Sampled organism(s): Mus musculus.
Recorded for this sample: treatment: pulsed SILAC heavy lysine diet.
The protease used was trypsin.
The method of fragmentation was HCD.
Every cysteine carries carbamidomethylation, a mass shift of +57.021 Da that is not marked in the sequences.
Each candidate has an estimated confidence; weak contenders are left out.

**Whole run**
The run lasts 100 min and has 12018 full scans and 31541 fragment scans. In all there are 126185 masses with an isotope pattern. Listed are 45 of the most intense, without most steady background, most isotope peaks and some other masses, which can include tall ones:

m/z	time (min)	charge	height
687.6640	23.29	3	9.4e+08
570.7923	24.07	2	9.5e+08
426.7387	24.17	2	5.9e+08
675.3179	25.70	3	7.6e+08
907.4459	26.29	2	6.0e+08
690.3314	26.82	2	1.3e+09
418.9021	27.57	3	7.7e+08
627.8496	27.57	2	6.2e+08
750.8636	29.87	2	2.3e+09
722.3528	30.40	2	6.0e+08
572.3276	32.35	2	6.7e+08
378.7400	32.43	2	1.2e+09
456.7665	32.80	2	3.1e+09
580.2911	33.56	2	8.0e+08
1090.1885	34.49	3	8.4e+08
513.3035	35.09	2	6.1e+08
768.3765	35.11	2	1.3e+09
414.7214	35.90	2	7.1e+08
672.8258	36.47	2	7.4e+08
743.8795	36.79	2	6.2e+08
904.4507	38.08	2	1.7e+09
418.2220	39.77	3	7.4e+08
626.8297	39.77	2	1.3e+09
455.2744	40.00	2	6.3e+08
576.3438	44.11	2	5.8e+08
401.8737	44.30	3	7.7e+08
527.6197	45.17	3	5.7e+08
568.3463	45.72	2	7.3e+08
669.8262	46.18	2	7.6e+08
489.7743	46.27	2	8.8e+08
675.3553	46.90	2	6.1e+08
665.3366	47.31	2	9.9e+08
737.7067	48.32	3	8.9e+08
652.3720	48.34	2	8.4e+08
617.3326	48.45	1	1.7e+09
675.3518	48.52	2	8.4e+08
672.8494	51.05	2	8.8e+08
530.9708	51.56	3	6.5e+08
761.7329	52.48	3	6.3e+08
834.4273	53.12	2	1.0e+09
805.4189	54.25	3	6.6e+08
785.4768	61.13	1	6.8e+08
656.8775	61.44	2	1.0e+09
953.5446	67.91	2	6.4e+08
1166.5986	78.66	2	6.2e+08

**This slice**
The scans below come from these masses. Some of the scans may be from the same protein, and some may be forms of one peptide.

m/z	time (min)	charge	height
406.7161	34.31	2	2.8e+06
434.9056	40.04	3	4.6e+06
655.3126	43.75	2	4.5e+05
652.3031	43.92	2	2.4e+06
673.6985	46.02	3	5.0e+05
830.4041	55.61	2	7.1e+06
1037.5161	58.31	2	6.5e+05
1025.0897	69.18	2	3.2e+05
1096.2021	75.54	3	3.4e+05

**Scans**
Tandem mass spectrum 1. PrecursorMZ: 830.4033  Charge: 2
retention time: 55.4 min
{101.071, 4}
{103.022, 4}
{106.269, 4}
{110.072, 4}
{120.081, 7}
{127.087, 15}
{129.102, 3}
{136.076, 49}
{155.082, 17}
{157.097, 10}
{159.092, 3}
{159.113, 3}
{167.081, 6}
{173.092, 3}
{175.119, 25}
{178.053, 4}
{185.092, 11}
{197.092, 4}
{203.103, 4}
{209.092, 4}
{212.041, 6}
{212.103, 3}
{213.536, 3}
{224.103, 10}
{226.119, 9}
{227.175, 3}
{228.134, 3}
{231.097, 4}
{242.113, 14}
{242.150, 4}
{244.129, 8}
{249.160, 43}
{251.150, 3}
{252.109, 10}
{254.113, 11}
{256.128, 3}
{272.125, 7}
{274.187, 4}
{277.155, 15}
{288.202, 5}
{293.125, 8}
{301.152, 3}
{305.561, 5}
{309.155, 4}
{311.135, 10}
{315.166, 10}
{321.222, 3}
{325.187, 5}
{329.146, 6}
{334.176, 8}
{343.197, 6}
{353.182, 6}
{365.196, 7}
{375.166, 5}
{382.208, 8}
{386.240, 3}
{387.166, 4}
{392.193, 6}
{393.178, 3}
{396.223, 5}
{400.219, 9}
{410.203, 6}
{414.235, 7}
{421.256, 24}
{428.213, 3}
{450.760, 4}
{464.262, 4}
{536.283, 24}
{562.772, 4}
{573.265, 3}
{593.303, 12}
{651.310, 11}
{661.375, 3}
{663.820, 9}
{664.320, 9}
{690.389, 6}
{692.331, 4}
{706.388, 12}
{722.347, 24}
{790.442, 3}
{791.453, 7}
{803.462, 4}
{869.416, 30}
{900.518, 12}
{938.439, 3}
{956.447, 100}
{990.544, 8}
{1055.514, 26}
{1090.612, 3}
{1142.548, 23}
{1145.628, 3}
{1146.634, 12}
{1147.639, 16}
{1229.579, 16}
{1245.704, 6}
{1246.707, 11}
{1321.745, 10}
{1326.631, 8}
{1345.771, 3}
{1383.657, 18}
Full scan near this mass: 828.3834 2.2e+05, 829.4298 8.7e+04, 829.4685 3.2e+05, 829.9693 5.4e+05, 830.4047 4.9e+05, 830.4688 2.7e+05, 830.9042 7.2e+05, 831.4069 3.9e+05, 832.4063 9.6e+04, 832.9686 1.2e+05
Ranking:
1) LYGPSSVSFADDFVR (0.99)
Matched peaks: 120.081 (immonium F); 127.087 (internal GP-CO); 136.076 (immonium Y); 155.082 (internal GP); 157.097 (internal PS-CO); 167.081 (internal PS-H2O); 175.119 (y1); 185.092 (internal PS); 224.103 (internal GPS-H2O); 242.113 (internal GPS); 249.160 (a2); 254.113 (internal PSS-H2O); 272.125 (internal PSS); 274.187 (y2); 277.155 (b2); 329.146 (internal GPSS); 334.176 (b3); 421.256 (y3); 536.283 (y4); 562.772 (y10-H2O^2); 651.310 (y5); 663.820 (y12^2); 664.320 (y12^2 M+1); 692.331 (y13^2); 722.347 (y6); 869.416 (y7); 956.447 (y8); 1055.514 (y9); 1142.548 (y10); 1229.579 (y11); 1326.631 (y12); 1383.657 (y13)

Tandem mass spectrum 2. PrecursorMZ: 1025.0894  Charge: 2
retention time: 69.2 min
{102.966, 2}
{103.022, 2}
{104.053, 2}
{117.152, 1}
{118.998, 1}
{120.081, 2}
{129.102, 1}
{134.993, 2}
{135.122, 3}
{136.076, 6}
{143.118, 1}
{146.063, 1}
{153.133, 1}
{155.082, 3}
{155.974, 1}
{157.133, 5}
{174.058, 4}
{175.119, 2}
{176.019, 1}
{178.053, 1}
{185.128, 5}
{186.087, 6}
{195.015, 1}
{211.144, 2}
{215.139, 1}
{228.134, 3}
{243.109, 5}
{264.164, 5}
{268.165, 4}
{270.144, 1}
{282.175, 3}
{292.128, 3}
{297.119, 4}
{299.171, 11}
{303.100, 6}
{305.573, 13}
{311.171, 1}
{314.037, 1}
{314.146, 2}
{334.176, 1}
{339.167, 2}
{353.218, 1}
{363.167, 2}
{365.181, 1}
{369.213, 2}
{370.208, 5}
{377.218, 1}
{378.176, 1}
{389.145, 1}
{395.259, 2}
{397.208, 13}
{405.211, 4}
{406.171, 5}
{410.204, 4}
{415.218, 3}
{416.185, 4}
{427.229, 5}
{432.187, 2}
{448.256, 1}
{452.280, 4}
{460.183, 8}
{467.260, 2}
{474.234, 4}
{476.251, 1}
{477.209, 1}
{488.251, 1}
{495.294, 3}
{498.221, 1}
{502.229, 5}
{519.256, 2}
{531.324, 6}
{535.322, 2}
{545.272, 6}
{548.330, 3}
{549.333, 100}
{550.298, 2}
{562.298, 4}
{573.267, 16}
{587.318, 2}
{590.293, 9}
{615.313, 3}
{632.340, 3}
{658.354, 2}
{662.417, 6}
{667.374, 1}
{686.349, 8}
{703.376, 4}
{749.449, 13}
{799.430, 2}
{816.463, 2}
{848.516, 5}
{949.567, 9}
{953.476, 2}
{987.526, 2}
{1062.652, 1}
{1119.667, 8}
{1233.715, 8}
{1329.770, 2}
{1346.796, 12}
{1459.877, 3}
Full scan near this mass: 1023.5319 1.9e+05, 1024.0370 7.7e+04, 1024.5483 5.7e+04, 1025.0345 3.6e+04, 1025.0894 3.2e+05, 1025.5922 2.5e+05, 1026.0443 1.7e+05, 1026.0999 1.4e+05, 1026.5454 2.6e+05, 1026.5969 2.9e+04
Ranking:
1) ALNAGYILNGLTVSIPGLEK[+6.0201] (0.99)
Matched peaks: 135.122 (y1-H2O); 136.076 (immonium Y); 153.133 (y1); 155.082 (internal PG); 157.133 (a2); 185.128 (b2); 186.087 (internal NA); 211.144 (internal IP); 215.139 (internal LT); 228.134 (internal LN); 243.109 (internal NAG); 264.164 (y2-H2O); 268.165 (internal IPG); 282.175 (y2); 292.128 (internal AGY); 299.171 (b3); 334.176 (internal GYI); 370.208 (b4); 395.259 (y3); 397.208 (internal PGLE); 405.211 (internal AGYI); 406.171 (internal NAGY); 410.204 (b5-NH3); 427.229 (b5); 452.280 (y4); 531.324 (y5-H2O); 549.333 (y5); 562.298 (a6); 573.267 (b6-NH3); 590.293 (b6); 662.417 (y6); 686.349 (b7-NH3); 703.376 (b7); 749.449 (y7); 799.430 (b8-NH3); 816.463 (b8); 848.516 (y8); 949.567 (y9); 987.526 (b10); 1062.652 (y10); 1119.667 (y11); 1233.715 (y12); 1329.770 (y13-NH3); 1346.796 (y13); 1459.877 (y14)

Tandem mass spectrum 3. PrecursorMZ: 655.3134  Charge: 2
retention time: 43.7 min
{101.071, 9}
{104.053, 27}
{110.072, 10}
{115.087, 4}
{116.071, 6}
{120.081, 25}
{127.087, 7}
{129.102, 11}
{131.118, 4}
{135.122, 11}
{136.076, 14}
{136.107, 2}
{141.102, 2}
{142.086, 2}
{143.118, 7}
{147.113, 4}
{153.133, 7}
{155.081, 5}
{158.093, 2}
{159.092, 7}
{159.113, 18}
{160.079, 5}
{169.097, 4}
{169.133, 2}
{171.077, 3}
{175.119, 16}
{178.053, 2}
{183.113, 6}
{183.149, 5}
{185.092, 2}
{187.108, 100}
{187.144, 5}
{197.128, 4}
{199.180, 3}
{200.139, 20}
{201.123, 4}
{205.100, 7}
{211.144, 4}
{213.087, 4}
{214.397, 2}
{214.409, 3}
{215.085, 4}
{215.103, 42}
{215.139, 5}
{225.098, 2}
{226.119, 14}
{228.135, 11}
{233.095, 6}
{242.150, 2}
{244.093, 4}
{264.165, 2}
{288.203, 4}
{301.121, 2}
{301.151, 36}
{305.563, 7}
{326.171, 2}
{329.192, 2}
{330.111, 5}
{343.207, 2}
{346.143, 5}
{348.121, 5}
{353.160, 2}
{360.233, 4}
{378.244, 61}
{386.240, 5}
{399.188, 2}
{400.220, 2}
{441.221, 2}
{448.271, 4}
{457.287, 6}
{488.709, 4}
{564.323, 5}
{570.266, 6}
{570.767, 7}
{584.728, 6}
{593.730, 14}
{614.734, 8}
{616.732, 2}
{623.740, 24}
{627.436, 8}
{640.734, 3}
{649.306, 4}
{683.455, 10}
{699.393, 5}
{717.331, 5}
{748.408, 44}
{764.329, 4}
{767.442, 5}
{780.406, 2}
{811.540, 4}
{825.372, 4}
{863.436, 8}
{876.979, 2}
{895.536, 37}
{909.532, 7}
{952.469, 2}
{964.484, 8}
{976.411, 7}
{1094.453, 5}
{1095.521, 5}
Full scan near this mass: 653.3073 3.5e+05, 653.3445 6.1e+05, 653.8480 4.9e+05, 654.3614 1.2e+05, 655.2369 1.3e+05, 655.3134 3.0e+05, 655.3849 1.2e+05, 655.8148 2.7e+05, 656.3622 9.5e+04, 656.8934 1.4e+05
Ranking:
1) DVMTDPSWPQK[+6.0201] (0.99)
Matched peaks: 101.071 (immonium Q); 104.053 (immonium M); 135.122 (y1-H2O); 136.107 (y1-NH3); 153.133 (y1); 159.092 (immonium W); 187.108 (a2); 215.103 (b2); 264.165 (y2-NH3); 330.111 (internal MTD-H2O); 346.143 (b3); 348.121 (internal MTD); 360.233 (y3-H2O); 378.244 (y3); 564.323 (y4); 748.408 (y6); 863.436 (y7); 964.484 (y8); 1095.521 (y9)

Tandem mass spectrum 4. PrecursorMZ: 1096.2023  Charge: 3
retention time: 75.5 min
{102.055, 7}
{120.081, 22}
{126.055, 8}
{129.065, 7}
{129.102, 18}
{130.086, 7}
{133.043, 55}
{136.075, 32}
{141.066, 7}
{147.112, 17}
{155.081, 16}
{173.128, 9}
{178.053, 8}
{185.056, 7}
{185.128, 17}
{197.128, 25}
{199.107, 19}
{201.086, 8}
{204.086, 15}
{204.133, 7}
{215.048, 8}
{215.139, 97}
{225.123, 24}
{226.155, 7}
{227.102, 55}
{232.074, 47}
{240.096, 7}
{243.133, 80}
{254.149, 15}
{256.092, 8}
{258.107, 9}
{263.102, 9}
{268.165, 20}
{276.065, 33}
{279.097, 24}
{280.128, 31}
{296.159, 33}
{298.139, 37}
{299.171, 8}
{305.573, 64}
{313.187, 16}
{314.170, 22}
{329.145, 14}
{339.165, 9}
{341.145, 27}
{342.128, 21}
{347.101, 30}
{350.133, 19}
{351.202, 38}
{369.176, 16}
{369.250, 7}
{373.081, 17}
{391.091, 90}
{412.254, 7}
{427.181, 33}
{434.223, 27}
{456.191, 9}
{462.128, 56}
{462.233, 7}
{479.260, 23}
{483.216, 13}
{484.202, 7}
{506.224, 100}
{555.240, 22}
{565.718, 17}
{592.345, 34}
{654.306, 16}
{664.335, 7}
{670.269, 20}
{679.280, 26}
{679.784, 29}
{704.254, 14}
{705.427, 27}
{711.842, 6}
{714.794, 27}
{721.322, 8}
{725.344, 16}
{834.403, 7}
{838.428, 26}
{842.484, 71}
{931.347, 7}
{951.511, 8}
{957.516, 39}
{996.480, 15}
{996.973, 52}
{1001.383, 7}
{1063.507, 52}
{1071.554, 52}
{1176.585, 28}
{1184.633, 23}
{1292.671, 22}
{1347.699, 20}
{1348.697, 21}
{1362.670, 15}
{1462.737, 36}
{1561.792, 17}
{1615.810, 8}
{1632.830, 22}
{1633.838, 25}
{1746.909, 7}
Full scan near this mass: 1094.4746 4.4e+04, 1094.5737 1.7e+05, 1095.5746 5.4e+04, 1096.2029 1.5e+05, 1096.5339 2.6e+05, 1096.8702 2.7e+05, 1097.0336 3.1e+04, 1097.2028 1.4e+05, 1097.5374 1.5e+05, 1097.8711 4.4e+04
Ranking:
1) ELACDDPEAEQVALLAVDYLNN[+0.9840]HLLQGFK (0.95)
Matched peaks: 102.055 (a1); 120.081 (immonium F); 129.102 (y1-H2O); 130.086 (y1-NH3); 133.043 (immonium C(cam)); 136.075 (immonium Y); 147.112 (y1); 215.139 (a2); 225.123 (b2-H2O); 243.133 (b2); 280.128 (internal PEA-H2O); 296.159 (b3-H2O); 298.139 (internal PEA); 299.171 (internal QVA); 314.170 (b3); 329.145 (internal AEQ); 342.128 (internal DPE); 347.101 (internal ACD); 351.202 (y3); 369.250 (internal ALLA); 391.091 (internal CDD); 412.254 (internal QVAL); 427.181 (internal PEAE); 456.191 (b4-H2O); 462.128 (internal ACDD); 462.233 (y4-NH3); 479.260 (y4); 506.224 (internal DYLN); 555.240 (internal PEAEQ); 592.345 (y5); 654.306 (internal PEAEQV); 704.254 (b6); 705.427 (y6); 842.484 (y7); 957.516 (y8); 1001.383 (b9); 1071.554 (y9); 1184.633 (y10); 1347.699 (y11); 1348.697 (y11 M+1); 1462.737 (y12); 1561.792 (y13); 1615.810 (y14-NH3); 1632.830 (y14); 1633.838 (y14 M+1)

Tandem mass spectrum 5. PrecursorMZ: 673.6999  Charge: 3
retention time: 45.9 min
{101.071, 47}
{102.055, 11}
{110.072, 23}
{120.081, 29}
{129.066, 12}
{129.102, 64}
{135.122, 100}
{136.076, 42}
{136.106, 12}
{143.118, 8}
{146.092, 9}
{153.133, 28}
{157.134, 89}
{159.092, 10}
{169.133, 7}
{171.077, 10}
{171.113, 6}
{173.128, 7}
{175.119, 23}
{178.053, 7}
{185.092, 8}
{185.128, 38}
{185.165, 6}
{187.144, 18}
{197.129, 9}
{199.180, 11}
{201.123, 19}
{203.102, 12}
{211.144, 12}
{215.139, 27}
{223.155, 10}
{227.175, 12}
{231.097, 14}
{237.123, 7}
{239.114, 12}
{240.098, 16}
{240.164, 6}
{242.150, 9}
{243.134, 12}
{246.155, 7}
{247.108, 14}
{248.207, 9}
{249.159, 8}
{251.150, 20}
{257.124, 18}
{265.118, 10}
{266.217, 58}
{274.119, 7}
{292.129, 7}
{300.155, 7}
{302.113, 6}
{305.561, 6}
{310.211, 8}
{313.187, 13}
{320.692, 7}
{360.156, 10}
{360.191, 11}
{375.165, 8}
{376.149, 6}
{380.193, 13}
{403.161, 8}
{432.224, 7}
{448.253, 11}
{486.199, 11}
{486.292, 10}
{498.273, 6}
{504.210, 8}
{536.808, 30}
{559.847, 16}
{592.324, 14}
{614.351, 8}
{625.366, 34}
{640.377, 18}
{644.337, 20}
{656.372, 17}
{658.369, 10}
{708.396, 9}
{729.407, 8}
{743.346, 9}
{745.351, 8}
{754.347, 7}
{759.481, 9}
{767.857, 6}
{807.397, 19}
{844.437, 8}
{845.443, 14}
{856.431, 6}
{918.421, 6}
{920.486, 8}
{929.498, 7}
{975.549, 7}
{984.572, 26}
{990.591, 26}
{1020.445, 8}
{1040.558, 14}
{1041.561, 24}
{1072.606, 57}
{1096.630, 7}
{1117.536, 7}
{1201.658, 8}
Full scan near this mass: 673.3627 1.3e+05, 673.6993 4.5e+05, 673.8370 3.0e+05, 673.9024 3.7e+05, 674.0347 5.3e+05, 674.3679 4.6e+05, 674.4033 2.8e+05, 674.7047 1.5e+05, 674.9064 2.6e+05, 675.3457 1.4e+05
Ranking:
1) ALQQYTLEPSEK[+6.0201]PFDLK[+6.0201] (0.99)
Matched peaks: 101.071 (immonium Q); 102.055 (immonium E); 120.081 (immonium F); 135.122 (y1-H2O); 136.076 (immonium Y); 136.106 (y1-NH3); 153.133 (y1); 157.134 (a2); 185.128 (b2); 248.207 (y2-H2O); 266.217 (y2); 313.187 (b3); 360.156 (internal PFD); 448.253 (internal PSEK[+6.0201]); 536.808 (y9^2); 592.324 (y10-H2O^2); 625.366 (y5); 708.396 (y12^2); 759.481 (y6); 845.443 (y14-NH3^2); 975.549 (y8); 1072.606 (y9); 1201.658 (y10)

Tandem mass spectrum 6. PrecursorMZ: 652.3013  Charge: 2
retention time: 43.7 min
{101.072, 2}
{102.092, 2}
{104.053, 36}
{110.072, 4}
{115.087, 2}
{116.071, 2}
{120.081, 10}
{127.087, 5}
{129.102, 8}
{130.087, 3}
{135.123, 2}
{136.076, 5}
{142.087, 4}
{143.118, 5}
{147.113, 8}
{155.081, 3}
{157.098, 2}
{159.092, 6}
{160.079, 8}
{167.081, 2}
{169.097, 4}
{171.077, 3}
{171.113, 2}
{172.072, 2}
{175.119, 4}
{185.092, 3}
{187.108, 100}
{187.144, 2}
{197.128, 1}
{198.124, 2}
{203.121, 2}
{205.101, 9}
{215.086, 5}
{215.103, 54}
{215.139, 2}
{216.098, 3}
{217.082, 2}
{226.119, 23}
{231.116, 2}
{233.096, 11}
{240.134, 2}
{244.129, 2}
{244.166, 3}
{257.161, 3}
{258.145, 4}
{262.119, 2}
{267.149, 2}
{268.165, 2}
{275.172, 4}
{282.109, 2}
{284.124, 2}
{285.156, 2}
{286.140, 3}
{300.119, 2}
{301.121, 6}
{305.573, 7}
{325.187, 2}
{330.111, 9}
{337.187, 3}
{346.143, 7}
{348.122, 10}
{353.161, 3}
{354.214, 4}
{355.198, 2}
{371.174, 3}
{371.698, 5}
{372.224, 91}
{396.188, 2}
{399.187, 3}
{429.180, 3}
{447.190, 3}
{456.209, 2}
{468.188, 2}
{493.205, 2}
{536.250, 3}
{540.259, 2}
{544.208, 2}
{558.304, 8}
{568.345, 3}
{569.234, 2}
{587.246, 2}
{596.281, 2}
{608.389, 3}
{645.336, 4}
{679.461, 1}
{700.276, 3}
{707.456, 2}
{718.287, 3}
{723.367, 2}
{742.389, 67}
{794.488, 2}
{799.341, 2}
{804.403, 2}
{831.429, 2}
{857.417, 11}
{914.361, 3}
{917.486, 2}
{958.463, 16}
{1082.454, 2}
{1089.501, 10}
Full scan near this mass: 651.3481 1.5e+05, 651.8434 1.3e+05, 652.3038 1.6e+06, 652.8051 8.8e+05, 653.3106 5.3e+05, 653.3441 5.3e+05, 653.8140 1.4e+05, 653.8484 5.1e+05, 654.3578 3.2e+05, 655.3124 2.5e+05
Against scan 3, this peptide measures about 6.02 Da lighter. Recurring here: scan 3's b2 and b3. Moved by the same mass: that scan's y1 to 147.113, y3 to 372.224, y4 to 558.304, y6 to 742.389, y7 to 857.417.
Ranking:
1) DVMTDPSWPQK (0.99)
Matched peaks: 101.072 (immonium Q); 104.053 (immonium M); 129.102 (y1-H2O); 130.087 (y1-NH3); 147.113 (y1); 157.098 (internal PS-CO); 159.092 (immonium W); 167.081 (internal PS-H2O); 185.092 (internal PS); 187.108 (a2); 198.124 (internal PQ-CO); 203.121 (internal VM-CO); 205.101 (internal MT-CO); 215.086 (internal MT-H2O); 215.103 (b2); 217.082 (internal TD); 226.119 (internal PQ); 231.116 (internal VM); 233.096 (internal MT); 257.161 (y2-H2O); 258.145 (y2-NH3); 275.172 (y2); 282.109 (internal DPS-H2O); 300.119 (internal DPS); 330.111 (internal MTD-H2O); 346.143 (b3); 348.122 (internal MTD); 353.161 (internal PSW-H2O); 354.214 (y3-H2O); 355.198 (y3-NH3); 371.174 (internal PSW); 371.698 (y6^2); 372.224 (y3); 429.180 (b4-H2O); 447.190 (b4); 536.250 (y9-H2O^2); 544.208 (b5-H2O); 558.304 (y4); 596.281 (internal PSWPQ); 645.336 (y5); 742.389 (y6); 857.417 (y7); 958.463 (y8); 1089.501 (y9)

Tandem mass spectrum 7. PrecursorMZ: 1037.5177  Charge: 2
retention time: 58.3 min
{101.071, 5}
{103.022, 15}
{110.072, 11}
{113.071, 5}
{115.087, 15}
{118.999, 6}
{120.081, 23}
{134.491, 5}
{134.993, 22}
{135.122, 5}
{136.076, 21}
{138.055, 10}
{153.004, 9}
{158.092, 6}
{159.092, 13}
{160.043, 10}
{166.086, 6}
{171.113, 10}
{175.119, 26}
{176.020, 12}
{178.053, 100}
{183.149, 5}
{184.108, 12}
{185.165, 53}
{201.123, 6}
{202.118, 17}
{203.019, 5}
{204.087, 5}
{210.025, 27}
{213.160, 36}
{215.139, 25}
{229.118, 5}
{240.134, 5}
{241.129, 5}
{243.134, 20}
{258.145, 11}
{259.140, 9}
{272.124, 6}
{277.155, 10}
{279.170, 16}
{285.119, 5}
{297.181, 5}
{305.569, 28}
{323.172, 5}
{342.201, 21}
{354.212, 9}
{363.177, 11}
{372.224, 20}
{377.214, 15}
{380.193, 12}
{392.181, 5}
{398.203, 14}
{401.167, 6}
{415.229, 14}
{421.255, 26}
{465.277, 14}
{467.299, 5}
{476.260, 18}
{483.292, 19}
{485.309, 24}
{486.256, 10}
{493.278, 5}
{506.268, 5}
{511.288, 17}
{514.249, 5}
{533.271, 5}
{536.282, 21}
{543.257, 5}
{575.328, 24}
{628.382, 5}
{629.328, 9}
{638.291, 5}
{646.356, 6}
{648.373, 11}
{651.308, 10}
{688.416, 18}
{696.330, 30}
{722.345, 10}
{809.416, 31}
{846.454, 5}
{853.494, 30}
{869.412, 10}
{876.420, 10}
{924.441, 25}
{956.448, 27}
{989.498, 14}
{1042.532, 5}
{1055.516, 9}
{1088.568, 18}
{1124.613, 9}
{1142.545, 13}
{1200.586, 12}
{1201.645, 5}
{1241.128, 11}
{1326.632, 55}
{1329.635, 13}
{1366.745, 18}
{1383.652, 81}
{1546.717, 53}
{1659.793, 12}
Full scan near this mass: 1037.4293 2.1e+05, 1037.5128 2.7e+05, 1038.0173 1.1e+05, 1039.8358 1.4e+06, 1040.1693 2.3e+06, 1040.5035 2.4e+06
Ranking:
1) LGSRLYGPSSVSFADDFVR at M+1 (0.90)
Matched peaks: 120.081 (immonium F); 136.076 (immonium Y); 158.092 (y1-NH3); 171.113 (b2); 175.119 (y1); 240.134 (b3-H2O); 258.145 (b3); 272.124 (internal PSS); 421.255 (y3); 536.282 (y4); 651.308 (y5); 722.345 (y6); 869.412 (y7); 956.448 (y8); 1055.516 (y9); 1142.545 (y10); 1326.632 (y12); 1383.652 (y13); 1546.717 (y14); 1659.793 (y15)

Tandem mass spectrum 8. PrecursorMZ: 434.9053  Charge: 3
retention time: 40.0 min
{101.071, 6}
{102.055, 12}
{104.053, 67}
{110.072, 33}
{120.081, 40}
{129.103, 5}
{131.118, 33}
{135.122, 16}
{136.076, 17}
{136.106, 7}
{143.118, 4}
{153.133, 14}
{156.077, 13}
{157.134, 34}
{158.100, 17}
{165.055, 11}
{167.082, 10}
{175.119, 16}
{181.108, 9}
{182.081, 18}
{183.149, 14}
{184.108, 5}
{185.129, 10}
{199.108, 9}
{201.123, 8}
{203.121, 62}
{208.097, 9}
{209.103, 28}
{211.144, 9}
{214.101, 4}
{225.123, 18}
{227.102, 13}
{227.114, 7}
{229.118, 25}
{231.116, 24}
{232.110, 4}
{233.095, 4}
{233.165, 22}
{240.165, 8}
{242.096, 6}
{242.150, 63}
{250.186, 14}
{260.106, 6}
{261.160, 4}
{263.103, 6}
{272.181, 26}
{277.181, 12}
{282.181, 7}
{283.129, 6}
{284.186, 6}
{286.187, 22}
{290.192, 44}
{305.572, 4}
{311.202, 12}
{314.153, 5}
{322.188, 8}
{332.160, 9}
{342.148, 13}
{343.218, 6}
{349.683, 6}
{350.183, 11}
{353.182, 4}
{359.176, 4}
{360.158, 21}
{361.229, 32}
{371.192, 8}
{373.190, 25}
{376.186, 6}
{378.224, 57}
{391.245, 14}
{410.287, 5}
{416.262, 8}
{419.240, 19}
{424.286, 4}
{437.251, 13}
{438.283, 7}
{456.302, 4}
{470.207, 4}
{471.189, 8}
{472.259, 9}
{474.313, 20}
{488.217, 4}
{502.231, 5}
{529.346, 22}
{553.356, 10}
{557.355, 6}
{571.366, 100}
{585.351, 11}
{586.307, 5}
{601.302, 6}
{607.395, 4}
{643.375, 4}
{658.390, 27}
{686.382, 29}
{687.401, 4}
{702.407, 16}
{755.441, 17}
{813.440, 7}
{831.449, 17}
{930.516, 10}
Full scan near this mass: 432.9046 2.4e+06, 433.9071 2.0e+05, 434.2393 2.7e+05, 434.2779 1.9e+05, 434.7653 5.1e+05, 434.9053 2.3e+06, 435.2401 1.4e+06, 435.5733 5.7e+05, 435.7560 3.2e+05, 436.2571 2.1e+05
Ranking:
1) LQMVEMPLAHK[+6.0201] (0.99)
Matched peaks: 101.071 (immonium Q); 102.055 (immonium E); 104.053 (immonium M); 110.072 (immonium H); 135.122 (y1-H2O); 136.106 (y1-NH3); 153.133 (y1); 225.123 (b2-NH3); 242.150 (b2); 272.181 (y2-H2O); 282.181 (internal PLA); 286.187 (y5^2); 290.192 (y2); 322.188 (internal LAH); 342.148 (internal MVE-H2O); 343.218 (y3-H2O); 359.176 (internal QMV); 360.158 (internal MVE); 361.229 (y3); 373.190 (b3); 419.240 (internal PLAH); 456.302 (y4-H2O); 472.259 (b4); 474.313 (y4); 488.217 (internal QMVE); 571.366 (y5); 586.307 (y10-H2O^2); 601.302 (b5); 702.407 (y6); 813.440 (y7-H2O); 831.449 (y7); 930.516 (y8)

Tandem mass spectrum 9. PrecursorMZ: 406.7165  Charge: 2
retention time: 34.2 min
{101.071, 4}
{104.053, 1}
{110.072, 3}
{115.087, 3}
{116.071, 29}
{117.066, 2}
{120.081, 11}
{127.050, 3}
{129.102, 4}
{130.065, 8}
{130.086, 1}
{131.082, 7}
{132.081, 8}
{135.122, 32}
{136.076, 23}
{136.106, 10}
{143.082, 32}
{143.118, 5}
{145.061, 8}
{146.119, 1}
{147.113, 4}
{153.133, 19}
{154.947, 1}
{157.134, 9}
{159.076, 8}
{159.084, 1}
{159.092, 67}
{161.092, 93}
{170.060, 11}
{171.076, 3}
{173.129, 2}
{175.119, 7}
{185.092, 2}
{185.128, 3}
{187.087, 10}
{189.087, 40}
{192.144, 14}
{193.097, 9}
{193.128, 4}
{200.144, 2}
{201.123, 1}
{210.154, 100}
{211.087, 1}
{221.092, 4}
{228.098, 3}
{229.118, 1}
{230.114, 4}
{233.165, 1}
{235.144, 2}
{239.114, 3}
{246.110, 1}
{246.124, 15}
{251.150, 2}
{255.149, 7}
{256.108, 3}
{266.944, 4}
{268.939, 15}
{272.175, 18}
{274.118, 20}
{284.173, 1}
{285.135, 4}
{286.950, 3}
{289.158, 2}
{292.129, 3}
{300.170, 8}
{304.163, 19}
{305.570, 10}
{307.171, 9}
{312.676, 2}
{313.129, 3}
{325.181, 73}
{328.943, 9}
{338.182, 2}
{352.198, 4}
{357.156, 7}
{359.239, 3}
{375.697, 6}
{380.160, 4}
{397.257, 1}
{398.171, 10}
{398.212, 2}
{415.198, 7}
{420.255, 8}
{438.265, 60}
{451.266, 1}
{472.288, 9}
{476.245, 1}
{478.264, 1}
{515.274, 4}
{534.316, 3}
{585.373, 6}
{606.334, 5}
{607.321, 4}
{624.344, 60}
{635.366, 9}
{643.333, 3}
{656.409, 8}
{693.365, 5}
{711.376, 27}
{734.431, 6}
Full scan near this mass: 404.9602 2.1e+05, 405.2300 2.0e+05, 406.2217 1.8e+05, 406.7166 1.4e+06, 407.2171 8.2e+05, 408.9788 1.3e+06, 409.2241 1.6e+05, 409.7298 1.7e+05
Ranking:
1) TSWLDGK[+6.0201] (0.99)
Matched peaks: 135.122 (y1-H2O); 136.106 (y1-NH3); 153.133 (y1); 159.092 (immonium W); 161.092 (a2); 171.076 (b2-H2O); 189.087 (b2); 192.144 (y2-H2O); 193.128 (y2-NH3); 201.123 (internal LD-CO); 210.154 (y2); 229.118 (internal LD); 246.124 (internal SW-CO); 256.108 (internal SW-H2O); 272.175 (internal WL-CO); 274.118 (internal SW); 300.170 (internal WL); 304.163 (y5-NH3^2); 307.171 (y3-H2O); 312.676 (y5^2); 325.181 (y3); 357.156 (b3-H2O); 415.198 (internal WLD); 420.255 (y4-H2O); 438.265 (y4); 606.334 (y5-H2O); 607.321 (y5-NH3); 624.344 (y5); 693.365 (y6-H2O); 711.376 (y6)

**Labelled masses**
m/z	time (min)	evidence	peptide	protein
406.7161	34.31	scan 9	TSWLDGK[+6.0201]	Ppib
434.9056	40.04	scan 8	LQMVEMPLAHK[+6.0201]	Serpinh1
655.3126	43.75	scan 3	DVMTDPSWPQK[+6.0201]	Col15a1
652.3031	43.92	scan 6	DVMTDPSWPQK	Col15a1
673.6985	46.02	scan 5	ALQQYTLEPSEK[+6.0201]PFDLK[+6.0201]	Copg1
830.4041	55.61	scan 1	LYGPSSVSFADDFVR	Serpinh1
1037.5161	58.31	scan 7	LGSRLYGPSSVSFADDFVR at M+1	Serpinh1
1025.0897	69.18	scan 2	ALNAGYILNGLTVSIPGLEK[+6.0201]	Copg1
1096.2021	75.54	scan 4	ELACDDPEAEQVALLAVDYLNN[+0.9840]HLLQGFK	Ahsg

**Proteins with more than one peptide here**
- Scans 1, 7 and 8: 3 peptides of Serpin H1 (Serpinh1, P19324). These scans cover residues 129-147 and 252-262 of its 417 residues.
- Scans 2 and 5: 2 peptides of Coatomer subunit gamma-1 (Copg1, Q9QZE5). These scans cover residues 541-577 of its 874 residues.